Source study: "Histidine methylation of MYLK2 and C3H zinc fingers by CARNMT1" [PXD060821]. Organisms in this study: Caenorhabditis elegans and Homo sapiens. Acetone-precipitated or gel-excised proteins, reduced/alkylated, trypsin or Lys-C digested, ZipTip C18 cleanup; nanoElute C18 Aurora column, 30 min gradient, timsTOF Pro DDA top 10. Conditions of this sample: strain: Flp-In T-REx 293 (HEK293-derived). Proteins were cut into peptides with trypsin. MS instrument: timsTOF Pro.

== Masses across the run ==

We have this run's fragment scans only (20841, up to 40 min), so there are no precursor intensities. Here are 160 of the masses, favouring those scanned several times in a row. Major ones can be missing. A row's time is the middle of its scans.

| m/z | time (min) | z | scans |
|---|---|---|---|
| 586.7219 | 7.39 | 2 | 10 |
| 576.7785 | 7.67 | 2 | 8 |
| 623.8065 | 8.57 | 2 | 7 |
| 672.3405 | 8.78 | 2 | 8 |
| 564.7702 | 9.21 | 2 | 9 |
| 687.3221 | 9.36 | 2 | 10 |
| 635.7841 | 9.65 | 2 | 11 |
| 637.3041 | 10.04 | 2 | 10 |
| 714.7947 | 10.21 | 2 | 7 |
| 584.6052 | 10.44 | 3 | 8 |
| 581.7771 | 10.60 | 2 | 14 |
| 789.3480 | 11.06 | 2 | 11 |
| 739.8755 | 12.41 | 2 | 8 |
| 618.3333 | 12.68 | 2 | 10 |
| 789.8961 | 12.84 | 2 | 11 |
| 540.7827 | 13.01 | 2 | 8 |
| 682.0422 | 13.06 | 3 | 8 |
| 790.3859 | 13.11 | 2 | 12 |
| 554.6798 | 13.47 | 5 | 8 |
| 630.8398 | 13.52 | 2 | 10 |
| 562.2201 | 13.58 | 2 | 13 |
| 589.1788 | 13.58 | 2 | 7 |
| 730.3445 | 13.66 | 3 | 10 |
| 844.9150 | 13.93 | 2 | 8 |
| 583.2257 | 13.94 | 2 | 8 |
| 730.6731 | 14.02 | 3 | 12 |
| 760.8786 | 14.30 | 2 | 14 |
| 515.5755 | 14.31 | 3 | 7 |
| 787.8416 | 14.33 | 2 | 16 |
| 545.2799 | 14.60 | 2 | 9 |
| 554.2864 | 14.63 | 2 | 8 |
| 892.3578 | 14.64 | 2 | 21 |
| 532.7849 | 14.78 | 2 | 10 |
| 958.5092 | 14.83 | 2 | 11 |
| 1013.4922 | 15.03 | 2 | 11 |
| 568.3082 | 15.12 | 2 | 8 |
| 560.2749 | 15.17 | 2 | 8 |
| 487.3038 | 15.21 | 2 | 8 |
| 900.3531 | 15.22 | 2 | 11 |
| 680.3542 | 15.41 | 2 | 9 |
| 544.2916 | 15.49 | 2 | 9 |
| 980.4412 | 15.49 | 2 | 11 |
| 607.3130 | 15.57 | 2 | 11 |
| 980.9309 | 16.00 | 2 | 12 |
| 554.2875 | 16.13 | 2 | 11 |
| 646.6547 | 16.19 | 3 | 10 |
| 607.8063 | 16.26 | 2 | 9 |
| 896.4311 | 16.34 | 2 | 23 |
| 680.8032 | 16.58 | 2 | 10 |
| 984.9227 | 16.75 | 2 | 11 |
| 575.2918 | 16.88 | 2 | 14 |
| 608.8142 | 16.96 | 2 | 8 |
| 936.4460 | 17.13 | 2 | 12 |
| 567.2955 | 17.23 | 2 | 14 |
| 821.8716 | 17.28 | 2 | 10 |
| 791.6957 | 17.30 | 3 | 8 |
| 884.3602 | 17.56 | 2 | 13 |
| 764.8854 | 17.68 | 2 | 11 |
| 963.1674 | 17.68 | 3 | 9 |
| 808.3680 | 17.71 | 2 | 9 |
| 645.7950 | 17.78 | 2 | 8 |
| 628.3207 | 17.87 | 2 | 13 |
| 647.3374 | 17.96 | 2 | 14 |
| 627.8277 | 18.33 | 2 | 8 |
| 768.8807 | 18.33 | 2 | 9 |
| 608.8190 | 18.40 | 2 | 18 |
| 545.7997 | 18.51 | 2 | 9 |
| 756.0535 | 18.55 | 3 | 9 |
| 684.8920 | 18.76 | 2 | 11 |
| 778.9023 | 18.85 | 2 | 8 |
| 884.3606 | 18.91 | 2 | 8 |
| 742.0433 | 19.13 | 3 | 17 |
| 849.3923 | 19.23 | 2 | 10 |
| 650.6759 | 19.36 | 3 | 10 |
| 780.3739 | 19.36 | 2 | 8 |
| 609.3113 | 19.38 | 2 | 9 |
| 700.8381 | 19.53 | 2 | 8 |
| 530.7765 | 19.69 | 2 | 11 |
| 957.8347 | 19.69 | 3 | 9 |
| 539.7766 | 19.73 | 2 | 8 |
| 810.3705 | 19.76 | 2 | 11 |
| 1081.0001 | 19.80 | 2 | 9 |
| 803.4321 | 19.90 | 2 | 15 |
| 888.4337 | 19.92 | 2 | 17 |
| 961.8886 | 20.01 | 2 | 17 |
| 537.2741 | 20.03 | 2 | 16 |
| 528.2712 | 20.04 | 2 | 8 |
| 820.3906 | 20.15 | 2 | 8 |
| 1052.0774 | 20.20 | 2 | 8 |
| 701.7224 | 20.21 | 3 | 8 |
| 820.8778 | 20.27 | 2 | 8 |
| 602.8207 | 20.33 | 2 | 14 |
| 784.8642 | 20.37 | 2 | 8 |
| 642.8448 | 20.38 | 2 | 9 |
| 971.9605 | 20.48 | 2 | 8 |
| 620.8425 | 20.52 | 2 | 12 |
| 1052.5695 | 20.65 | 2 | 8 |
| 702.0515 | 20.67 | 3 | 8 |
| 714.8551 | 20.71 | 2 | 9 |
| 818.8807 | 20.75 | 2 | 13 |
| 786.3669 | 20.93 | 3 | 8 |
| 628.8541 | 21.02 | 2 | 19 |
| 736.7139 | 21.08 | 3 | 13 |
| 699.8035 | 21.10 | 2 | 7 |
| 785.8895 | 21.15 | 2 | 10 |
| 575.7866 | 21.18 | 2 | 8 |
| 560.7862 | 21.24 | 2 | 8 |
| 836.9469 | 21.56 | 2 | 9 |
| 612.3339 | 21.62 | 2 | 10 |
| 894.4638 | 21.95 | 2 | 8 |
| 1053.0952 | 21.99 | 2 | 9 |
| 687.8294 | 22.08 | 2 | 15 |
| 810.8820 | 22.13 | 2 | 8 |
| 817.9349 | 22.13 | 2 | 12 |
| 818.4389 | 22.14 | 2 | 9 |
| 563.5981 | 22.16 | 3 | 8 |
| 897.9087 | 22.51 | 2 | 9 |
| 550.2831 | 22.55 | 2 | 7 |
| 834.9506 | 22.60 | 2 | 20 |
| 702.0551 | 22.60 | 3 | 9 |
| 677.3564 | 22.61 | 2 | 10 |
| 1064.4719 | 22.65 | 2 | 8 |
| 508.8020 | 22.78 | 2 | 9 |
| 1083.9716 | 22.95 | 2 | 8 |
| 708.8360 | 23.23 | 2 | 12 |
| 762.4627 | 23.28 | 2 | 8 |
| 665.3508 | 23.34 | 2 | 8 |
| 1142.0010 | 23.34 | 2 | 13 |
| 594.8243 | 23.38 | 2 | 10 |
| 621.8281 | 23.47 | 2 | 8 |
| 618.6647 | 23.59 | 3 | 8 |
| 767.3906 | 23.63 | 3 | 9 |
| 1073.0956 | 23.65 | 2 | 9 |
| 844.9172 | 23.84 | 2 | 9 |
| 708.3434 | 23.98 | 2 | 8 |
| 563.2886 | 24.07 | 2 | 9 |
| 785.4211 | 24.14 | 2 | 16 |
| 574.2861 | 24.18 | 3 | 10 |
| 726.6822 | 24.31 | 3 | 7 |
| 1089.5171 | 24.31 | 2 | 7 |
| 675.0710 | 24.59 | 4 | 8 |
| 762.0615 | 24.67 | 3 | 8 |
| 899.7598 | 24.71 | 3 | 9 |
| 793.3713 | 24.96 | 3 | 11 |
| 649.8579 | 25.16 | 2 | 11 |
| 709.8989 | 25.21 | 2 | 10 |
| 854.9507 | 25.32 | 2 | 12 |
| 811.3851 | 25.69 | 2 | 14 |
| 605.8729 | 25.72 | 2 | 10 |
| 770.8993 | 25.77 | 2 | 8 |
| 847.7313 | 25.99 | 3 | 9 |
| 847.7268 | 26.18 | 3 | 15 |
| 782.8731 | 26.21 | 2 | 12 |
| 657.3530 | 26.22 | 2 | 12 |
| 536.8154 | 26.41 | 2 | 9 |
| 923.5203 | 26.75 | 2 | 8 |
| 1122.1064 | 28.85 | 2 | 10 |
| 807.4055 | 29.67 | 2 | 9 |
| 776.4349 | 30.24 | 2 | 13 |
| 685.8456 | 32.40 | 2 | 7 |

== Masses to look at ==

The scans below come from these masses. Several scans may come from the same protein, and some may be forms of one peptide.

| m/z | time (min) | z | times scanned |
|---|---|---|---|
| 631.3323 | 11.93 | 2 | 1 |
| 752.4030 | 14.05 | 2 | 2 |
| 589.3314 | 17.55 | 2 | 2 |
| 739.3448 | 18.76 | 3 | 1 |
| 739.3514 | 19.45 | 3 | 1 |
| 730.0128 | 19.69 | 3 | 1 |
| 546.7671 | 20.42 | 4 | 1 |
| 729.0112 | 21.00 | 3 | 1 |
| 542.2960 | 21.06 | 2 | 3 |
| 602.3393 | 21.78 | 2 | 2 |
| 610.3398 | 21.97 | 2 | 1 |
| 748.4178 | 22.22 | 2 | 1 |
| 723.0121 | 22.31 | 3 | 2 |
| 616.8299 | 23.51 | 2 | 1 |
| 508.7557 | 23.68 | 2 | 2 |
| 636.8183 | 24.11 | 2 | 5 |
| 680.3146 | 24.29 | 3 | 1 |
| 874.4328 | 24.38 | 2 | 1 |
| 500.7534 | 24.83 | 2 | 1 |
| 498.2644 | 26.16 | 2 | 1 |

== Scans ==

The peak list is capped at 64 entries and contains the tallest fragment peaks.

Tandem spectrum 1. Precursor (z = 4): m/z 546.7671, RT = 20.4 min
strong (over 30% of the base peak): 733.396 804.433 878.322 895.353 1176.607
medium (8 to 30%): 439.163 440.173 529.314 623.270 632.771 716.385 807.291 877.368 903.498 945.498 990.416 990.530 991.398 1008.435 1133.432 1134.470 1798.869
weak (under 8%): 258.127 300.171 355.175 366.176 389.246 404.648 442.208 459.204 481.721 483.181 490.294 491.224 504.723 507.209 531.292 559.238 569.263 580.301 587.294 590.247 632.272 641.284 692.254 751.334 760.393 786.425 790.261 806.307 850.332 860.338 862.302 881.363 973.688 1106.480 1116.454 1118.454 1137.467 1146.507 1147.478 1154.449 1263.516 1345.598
Assignments: y6 = 733.396, y7 = 804.433, b8-NH3 = 878.322, y10 = 1176.607, b8 = 895.353, b9-H2O = 990.416, b7-NH3 = 807.291, b9 = 1008.435, b9-NH3 = 991.398, y16 = 1798.869, b11-NH3²⁺ = 632.771, y8 = 903.498, y5-H2O = 529.314, y9 = 990.530, b4-NH3 = 440.173, b6-NH3 = 692.254, y10-NH3²⁺ = 580.301, internal IW = 300.171, b11-H2O²⁺ = 632.272, b7-H2O = 806.307, b9²⁺ = 504.723, y4 = 490.294, y3 = 389.246, y7-H2O = 786.425, b11²⁺ = 641.284, b11-H2O = 1263.516
Shortlist:
#1 QEQAHDDAIWSVAWGTNKK (0.99)

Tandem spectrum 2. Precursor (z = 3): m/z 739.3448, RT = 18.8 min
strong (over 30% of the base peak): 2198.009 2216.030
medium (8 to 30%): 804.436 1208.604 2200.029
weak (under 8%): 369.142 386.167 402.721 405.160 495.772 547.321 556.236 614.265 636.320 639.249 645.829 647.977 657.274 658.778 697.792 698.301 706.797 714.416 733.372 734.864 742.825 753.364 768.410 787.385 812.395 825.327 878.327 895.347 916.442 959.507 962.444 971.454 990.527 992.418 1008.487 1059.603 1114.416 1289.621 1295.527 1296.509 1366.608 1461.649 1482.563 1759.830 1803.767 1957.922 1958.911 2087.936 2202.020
Relative to scan 1, the neutral mass is about 31.97 Da heavier. The peaks in common include that scan's b8, y7 and y9. Moved by the same mass, divided by the ion's charge: that scan's b11²⁺ to 657.274, y10 to 1208.604.
Assignments: prec = 2216.030, y7 = 804.436, y10 = 1208.604, y17 = 1958.911, y5 = 547.321, b11²⁺ = 657.274, b11-NH3 = 1296.509, y15 = 1759.830, b11-H2O = 1295.527, b12-NH3²⁺ = 698.301, b8-NH3 = 878.327, y7²⁺ = 402.721, y9 = 990.527, b8 = 895.347, y17-NH3²⁺ = 971.454, b3-NH3 = 369.142, b12²⁺ = 706.797, b12-H2O²⁺ = 697.792, y9²⁺ = 495.772, b3 = 386.167
Shortlist:
#1 QEQAHDDAIW(+31.99)SVAWGTNKK (0.90)

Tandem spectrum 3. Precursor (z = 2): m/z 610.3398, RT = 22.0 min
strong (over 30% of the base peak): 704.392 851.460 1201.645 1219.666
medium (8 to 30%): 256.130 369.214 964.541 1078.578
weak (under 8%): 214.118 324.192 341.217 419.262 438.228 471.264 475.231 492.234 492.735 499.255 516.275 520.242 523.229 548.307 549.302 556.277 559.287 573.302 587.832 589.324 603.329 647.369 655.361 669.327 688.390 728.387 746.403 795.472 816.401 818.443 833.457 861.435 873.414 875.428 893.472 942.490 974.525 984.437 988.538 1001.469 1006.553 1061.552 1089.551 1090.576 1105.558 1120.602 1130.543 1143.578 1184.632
Assignments: prec = 1219.666, y8 = 851.460, y7 = 704.392, y9 = 964.541, b2 = 256.130, y10 = 1078.578, b3 = 369.214, y6 = 647.369, y5 = 548.307, y4 = 419.262, y10-NH3 = 1061.552, b4 = 516.275, b5 = 573.302, b5-NH3 = 556.277, y6²⁺ = 324.192, a3 = 341.217, b4-NH3 = 499.255, y8-H2O = 833.457
Shortlist:
#1 (+42.01)-VNIFGVESGKK (0.75)

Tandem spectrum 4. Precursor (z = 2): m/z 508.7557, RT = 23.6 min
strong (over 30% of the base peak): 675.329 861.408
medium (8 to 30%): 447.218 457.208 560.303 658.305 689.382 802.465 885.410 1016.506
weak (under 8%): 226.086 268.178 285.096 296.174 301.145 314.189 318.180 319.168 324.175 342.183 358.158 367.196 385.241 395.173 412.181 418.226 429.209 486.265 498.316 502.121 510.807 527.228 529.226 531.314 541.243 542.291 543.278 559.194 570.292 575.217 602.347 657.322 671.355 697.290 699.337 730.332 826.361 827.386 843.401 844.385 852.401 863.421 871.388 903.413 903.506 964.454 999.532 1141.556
Assignments: y6 = 675.329, y7 = 861.408, y5 = 560.303, y4 = 447.218, prec = 1016.506, y6-NH3 = 658.305, b3 = 457.208, y7-NH3 = 844.385, a3 = 429.209, y3 = 318.180, b2 = 342.183, a2 = 314.189, y6-H2O = 657.322, y7-H2O = 843.401, y3-NH3 = 301.145, internal DLE = 358.158, b2-H2O = 324.175, y5-NH3 = 543.278, b4 = 570.292, b5 = 699.337, b7-H2O = 852.401, y5-H2O = 542.291
Shortlist:
#1 (+42.01)-LWDLENGK (0.85)

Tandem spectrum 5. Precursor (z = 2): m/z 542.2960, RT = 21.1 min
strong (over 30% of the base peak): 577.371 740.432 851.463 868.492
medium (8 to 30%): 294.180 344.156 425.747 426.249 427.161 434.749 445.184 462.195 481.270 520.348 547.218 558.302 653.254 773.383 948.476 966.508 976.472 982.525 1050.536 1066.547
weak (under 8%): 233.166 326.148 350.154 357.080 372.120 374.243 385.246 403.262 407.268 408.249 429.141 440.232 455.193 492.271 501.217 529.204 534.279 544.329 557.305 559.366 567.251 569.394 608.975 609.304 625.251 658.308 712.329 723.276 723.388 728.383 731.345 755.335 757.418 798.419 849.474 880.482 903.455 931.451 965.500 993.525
Assignments: y6 = 740.432, y7 = 868.492, y5 = 577.371, y7-NH3 = 851.463, y8 = 982.525, y4 = 520.348, b7-NH3 = 773.383, b3 = 344.156, y2 = 294.180, b5-NH3 = 547.218, y7²⁺ = 434.749, y3 = 407.268, y8-NH3 = 965.500, internal ILF = 374.243, b3-H2O = 326.148
Shortlist:
#1 TNQYGILFK (0.99)

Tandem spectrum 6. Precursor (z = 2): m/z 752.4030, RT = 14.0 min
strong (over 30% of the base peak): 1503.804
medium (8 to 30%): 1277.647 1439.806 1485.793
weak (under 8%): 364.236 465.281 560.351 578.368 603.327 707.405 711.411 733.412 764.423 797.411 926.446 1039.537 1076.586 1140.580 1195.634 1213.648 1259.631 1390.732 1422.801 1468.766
Assignments: prec = 1503.804, y11 = 1277.647, y11-H2O = 1259.631, y7 = 797.411, y11-CH4SO = 1213.648, y10 = 1140.580, y8 = 926.446, y12 = 1390.732, b3 = 364.236, b6 = 707.405, y7-CH4SO = 733.412, b4 = 465.281, b5 = 578.368, y9 = 1039.537, y5 = 603.327, b5-H2O = 560.351, y10-CH4SO = 1076.586, b7 = 764.423
Shortlist:
#1 LLHTLEGHAM(+15.99)PIR (0.99)

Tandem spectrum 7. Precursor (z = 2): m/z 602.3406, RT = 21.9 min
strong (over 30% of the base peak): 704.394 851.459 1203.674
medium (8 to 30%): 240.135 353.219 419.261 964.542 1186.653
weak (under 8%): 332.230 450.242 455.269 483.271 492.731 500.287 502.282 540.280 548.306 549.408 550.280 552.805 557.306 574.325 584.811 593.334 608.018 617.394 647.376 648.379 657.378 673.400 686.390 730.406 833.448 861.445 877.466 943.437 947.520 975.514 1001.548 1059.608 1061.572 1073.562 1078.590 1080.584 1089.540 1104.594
Assignments: prec = 1203.674, y8 = 851.459, y7 = 704.394, y9 = 964.542, b3 = 353.219, b2 = 240.135, y4 = 419.261, b5 = 557.306, y5 = 548.306, y10-NH3 = 1061.572, y10 = 1078.590, y8-H2O = 833.448, prec-H2O²⁺ = 593.334, y9-NH3 = 947.520, y6 = 647.376, y7-H2O = 686.390, b4 = 500.287, b5-NH3 = 540.280, y3 = 332.230
Shortlist:
#1 (+26.02)-VNIFGVESGKK (0.75)

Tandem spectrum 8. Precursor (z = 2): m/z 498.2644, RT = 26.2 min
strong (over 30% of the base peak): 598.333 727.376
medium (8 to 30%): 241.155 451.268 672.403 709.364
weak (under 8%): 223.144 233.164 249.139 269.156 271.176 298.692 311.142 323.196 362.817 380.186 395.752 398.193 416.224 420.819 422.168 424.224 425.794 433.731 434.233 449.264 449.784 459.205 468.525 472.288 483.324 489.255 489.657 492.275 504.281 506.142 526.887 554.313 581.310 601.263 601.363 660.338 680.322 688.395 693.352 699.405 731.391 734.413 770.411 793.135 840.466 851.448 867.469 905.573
Assignments: b6 = 727.376, b6-H2O = 709.364, b7 = 840.466, y7 = 867.469, y7²⁺ = 434.233, y2 = 269.156, prec-H2O²⁺ = 489.255
Shortlist:
#1 QEVKQNLH (0.45)

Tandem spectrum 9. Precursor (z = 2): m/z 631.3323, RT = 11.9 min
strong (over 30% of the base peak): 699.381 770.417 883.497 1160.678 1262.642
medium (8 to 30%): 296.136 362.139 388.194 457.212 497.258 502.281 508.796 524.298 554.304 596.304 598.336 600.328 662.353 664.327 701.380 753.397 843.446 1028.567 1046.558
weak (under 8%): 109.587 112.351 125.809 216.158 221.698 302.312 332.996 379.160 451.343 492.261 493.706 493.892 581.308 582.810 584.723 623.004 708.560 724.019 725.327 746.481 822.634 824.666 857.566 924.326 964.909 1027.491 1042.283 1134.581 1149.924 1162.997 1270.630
Assignments: y8 = 770.417, y9 = 883.497, y7 = 699.381, y10 = 1046.558, y6 = 598.336, b6 = 664.327, internal GTH = 296.136, b3 = 379.160, y6-NH3 = 581.308
Shortlist:
#1 SQYLATGTHVGK (0.50)

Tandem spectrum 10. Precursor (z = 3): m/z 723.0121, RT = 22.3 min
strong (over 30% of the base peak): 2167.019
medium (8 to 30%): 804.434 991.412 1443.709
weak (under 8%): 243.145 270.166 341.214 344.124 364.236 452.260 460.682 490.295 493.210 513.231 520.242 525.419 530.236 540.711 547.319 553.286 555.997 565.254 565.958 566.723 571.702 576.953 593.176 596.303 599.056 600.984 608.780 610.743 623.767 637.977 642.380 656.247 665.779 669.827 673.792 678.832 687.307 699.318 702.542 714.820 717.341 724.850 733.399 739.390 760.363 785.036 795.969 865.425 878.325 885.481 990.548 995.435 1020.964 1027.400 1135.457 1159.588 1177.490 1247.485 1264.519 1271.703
Relative to scan 1, the neutral mass is about 17.02 Da lighter. The peaks in common include scan 1's y4, y6 and y7. Shifted by that mass: that scan's b8 to 878.325, b9 to 991.412.
Assignments: prec = 2167.019, y7 = 804.434, b9 = 991.412, b8 = 878.325, y10-NH3 = 1159.588, y6 = 733.399, y8²⁺ = 452.260, prec-NH3³⁺ = 717.341, b10 = 1177.490, y5 = 547.319, b11-NH3 = 1247.485, b12-NH3²⁺ = 673.792, b11 = 1264.519, y4 = 490.295
Shortlist:
#1 (-17.03)-QEQAHDDAIWSVAWGTNKK (0.90)

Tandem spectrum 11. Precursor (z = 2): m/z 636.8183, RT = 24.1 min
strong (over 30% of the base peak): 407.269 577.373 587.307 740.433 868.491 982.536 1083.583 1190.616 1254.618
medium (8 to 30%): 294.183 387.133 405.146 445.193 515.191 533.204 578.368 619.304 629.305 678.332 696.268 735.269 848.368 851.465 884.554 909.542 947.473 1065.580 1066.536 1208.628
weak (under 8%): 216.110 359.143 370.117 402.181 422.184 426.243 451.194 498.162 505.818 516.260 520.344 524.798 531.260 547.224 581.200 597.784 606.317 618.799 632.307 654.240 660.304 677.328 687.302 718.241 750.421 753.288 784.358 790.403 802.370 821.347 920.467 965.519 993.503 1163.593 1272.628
Against scan 5, the neutral mass is about 189.04 Da heavier. Recurring here: that scan's y2, y3, y4, y5, y6, y7 and y8. Shifted by that mass: scan 5's b3 to 533.204 (b4 here).
Assignments: y9 = 1083.583, y6 = 740.433, y5 = 577.373, y8 = 982.536, y7 = 868.491, y3 = 407.269, b4 = 533.204, b5 = 696.268, y9-H2O = 1065.580, y2 = 294.183, y7-NH3 = 851.465, b7-H2O = 848.368, b6-H2O = 735.269, b3-H2O = 387.133, b4-H2O = 515.191, b3 = 405.146, b7-CH4SO = 802.370, prec = 1272.628, b6 = 753.288, y7-NH3²⁺ = 426.243, y8-NH3 = 965.519, y4 = 520.344
Shortlist:
#1 (+42.01)-M(+15.99)TNQYGILFK (0.99)

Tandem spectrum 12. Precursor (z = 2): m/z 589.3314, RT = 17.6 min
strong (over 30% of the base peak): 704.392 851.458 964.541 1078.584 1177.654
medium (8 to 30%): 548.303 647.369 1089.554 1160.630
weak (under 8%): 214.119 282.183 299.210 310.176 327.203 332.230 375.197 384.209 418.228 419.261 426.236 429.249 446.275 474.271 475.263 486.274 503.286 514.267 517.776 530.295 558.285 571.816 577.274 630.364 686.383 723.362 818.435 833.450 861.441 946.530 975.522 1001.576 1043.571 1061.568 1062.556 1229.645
Assignments: y8 = 851.458, y7 = 704.392, prec = 1177.654, y9 = 964.541, y10 = 1078.584, y5 = 548.303, y6 = 647.369, y4 = 419.261, b3 = 327.203, b2 = 214.119, y8-H2O = 833.450, y10-NH3 = 1061.568, b4 = 474.271, a4 = 446.275, b5-NH3 = 514.267, y8²⁺ = 426.236, b6 = 630.364, y7-H2O = 686.383, y5-H2O = 530.295, y9-H2O = 946.530, y3 = 332.230, b3-NH3 = 310.176, a3 = 299.210
Shortlist:
#1 VNIFGVESGKK (0.99)

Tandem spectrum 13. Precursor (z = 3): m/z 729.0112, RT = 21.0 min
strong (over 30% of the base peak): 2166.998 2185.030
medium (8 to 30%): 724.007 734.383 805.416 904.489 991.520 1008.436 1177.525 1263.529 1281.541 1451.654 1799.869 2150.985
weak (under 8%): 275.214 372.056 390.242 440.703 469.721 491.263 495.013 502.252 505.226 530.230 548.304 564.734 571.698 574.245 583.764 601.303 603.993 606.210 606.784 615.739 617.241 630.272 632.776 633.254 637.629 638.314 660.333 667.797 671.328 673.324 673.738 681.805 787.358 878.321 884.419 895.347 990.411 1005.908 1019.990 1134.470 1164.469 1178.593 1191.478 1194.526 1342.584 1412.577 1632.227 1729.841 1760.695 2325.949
Relative to scan 1, the neutral mass is about 0.97 Da heavier. Recurring here: that scan's b8 and b9. Shifted by that mass: that scan's y6 to 734.383, y7 to 805.416, y8 to 904.489, y9 to 991.520, y16 to 1799.869.
Assignments: prec = 2185.030, y7 = 805.416, y6 = 734.383, b9 = 1008.436, b13 = 1451.654, y8 = 904.489, y16 = 1799.869, b11 = 1281.541, b11-H2O = 1263.529, y9 = 991.520, y5 = 548.304, b10 = 1194.526, b12-H2O²⁺ = 681.805, b8-NH3 = 878.321, b8 = 895.347, y18-H2O²⁺ = 1019.990
Shortlist:
#1 QEQAHDDAIWSVAWGTN(+0.98)KK (0.65)

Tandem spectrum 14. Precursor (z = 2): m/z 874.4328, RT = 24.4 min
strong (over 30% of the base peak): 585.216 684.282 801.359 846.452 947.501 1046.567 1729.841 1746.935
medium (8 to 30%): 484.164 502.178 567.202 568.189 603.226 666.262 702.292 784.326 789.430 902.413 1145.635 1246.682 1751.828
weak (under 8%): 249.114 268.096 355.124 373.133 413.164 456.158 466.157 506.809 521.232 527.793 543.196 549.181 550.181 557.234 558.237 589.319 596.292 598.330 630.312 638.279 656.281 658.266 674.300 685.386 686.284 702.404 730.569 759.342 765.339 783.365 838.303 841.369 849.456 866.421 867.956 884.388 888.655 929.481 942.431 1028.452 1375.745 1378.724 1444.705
Assignments: y9 = 947.501, b6-H2O = 684.282, y10 = 1046.567, b5-H2O = 585.216, y8 = 846.452, b7 = 801.359, b5 = 603.226, b6 = 702.292, b8 = 902.413, y11 = 1145.635, b4 = 502.178, y7 = 789.430, y12 = 1246.682, b4-H2O = 484.164, b7-NH3 = 784.326, y6 = 702.404, y5 = 589.319, a6 = 674.300, y9-H2O = 929.481, b10-H2O = 1028.452, b3 = 373.133, y13 = 1375.745, b8-H2O = 884.388, b2-H2O = 268.096, y6-NH3 = 685.386, b3-H2O = 355.124
Shortlist:
#1 (+42.01)-ENSETVVTGSLDDLVK (0.85)

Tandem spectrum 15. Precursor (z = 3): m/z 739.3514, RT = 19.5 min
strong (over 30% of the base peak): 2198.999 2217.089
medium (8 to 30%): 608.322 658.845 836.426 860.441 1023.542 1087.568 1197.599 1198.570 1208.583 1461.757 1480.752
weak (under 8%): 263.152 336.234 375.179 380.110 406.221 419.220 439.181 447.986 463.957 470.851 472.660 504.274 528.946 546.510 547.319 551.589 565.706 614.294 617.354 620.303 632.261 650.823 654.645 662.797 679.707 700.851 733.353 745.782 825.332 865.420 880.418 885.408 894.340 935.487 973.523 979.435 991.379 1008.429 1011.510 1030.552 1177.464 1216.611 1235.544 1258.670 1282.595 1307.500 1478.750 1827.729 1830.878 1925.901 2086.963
Assignments: y7 = 836.426, y10 = 1208.583, y16 = 1830.878, b9 = 1008.429, y15²⁺ = 880.418, prec-H2O³⁺ = 733.353, y8 = 935.487, b10-NH3 = 1177.464, b8-H2O²⁺ = 439.181, y5 = 547.319, b11-H2O²⁺ = 632.261
Shortlist:
#1 QEQAHDDAIWSVAW(+31.99)GTNKK (0.35)

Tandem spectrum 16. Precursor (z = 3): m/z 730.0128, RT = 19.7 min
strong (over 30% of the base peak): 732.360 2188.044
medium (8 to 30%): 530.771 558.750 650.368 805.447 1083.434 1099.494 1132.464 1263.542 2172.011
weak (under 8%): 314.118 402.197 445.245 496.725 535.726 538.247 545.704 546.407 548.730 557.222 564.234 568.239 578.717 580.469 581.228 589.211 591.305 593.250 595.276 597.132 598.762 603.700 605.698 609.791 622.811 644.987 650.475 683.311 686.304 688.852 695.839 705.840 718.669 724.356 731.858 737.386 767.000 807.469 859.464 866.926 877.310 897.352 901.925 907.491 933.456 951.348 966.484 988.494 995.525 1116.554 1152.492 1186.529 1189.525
Assignments: no assignments
Shortlist: unidentified

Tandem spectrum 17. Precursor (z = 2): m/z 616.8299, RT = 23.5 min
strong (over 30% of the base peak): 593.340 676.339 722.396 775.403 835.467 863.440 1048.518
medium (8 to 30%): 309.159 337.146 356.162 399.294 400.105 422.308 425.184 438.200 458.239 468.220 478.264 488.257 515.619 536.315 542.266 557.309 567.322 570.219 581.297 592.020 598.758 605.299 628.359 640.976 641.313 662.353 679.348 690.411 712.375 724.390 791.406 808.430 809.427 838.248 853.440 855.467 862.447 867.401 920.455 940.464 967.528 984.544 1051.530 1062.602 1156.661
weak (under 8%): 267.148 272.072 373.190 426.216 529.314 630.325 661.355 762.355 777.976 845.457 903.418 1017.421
Assignments: y9 = 1048.518, y7 = 775.403, y6 = 676.339, y5 = 605.299, b5 = 557.309, b8-H2O = 853.440, b4 = 458.239, y8 = 862.447, y10²⁺ = 581.297, a5 = 529.314
Shortlist:
#1 AIWSVAWGTNK (0.90)

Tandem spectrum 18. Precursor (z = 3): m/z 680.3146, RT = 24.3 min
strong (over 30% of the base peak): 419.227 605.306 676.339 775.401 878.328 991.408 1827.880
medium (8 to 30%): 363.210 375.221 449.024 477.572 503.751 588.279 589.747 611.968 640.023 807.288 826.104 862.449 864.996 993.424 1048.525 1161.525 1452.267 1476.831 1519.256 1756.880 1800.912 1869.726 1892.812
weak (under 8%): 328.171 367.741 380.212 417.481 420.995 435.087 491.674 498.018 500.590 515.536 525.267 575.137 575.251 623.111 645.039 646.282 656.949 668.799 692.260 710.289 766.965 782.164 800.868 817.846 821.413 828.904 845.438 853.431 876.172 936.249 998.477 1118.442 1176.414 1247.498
Compared with scan 10, the neutral mass is about 128.09 Da lighter. Shared peaks include scan 10's b8 and b9. Shifted by that mass: that scan's y5 to 419.227 (y4 here), y6 to 605.306 (y5 here), y7 to 676.339 (y6 here).
Assignments: y6 = 676.339, y7 = 775.401, b9 = 991.408, b8 = 878.328, y5 = 605.306, y4 = 419.227, y8 = 862.449, b17 = 1892.812, b7 = 807.288, y5-NH3 = 588.279, y9 = 1048.525, b6 = 692.260, b11-NH3 = 1247.498
Shortlist:
#1 (-17.03)-QEQAHDDAIWSVAWGTNK (0.99)

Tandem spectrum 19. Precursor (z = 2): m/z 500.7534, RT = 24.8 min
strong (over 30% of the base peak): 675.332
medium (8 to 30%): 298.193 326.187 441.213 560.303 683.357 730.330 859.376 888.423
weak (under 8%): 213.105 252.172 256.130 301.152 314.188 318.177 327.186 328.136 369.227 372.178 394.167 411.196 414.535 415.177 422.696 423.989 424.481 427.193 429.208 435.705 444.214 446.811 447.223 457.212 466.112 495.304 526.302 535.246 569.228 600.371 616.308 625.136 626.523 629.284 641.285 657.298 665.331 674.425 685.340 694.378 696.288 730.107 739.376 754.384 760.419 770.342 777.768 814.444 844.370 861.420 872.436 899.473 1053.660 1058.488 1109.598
Against scan 4, this peptide measures about 16.00 Da lighter. Recurring here: scan 4's y3, y4, y5, y6 and y7. Shifted by that mass: that scan's b2 to 326.187, b3 to 441.213.
Assignments: y6 = 675.332, y5 = 560.303, b3 = 441.213, a2 = 298.193, b2 = 326.187, y7 = 861.420, y4 = 447.223, y4-H2O = 429.208, y3 = 318.177, b5-H2O = 665.331, y7-NH3²⁺ = 422.696, y3-NH3 = 301.152
Shortlist:
#1 (+26.02)-LWDLENGK (0.85)

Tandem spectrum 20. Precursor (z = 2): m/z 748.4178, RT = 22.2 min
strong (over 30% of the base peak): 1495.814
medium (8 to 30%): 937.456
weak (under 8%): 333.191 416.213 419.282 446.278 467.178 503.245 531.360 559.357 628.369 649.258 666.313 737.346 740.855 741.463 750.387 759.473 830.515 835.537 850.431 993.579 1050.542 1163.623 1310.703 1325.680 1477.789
Assignments: prec = 1495.814, y9 = 937.456, b5 = 559.357, y7 = 737.346, y10 = 1050.542, y5 = 503.245, b4 = 446.278, y4 = 416.213, b7-H2O = 741.463, y8 = 850.431, y6 = 666.313, y11 = 1163.623, b3 = 333.191, b8 = 830.515, b7 = 759.473, y12 = 1310.703, b9 = 993.579
Shortlist:
#1 GKFILSIAYSPDGK (0.90)

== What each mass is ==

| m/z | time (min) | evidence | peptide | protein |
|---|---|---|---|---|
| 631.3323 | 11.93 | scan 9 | SQYLATGTHVGK (uncertain) | SKIC8, if the peptide is right |
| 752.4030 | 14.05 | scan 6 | LLHTLEGHAM(+15.99)PIR | SKIC8 |
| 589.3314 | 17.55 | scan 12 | VNIFGVESGKK | SKIC8 |
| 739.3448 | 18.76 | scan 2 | QEQAHDDAIW(+31.99)SVAWGTNKK | SKIC8 |
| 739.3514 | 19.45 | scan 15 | QEQAHDDAIWSVAW(+31.99)GTNKK (only a guess) | SKIC8, if the peptide is right |
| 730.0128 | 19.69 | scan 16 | unknown | - |
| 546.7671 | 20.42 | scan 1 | QEQAHDDAIWSVAWGTNKK | SKIC8 |
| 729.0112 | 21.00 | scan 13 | QEQAHDDAIWSVAWGTN(+0.98)KK (uncertain) | SKIC8, if the peptide is right |
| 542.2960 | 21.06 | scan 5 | TNQYGILFK | SKIC8 |
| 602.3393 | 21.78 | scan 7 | (+26.02)-VNIFGVESGKK (uncertain) | SKIC8, if the peptide is right |
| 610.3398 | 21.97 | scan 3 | (+42.01)-VNIFGVESGKK (uncertain) | SKIC8, if the peptide is right |
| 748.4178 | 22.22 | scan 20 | GKFILSIAYSPDGK | SKIC8 |
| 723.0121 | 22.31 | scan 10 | (-17.03)-QEQAHDDAIWSVAWGTNKK | SKIC8 |
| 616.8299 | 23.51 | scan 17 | AIWSVAWGTNK | SKIC8 |
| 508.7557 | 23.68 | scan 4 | (+42.01)-LWDLENGK | SKIC8 |
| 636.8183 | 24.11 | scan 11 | (+42.01)-M(+15.99)TNQYGILFK | SKIC8 |
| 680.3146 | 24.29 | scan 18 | (-17.03)-QEQAHDDAIWSVAWGTNK | SKIC8 |
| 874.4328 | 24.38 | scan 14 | (+42.01)-ENSETVVTGSLDDLVK | SKIC8 |
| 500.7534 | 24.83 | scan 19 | (+26.02)-LWDLENGK | SKIC8 |
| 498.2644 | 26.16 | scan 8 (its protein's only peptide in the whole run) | QEVKQNLH (only a guess) | TOMM34, if the peptide is right (rests on one peptide) |

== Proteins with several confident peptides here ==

- Scans 1, 2, 4, 5, 6, 10, 11, 12, 14, 17, 18, 19 and 20: 10 peptides of Superkiller complex protein 8 (SKIC8, Q9GZS3, Homo sapiens). These scans cover residues 1-45, 90-97, 130-140, 148-161 and 182-194 of its 305 residues. Scans 3, 7, 9, 13 and 15 may belong here too.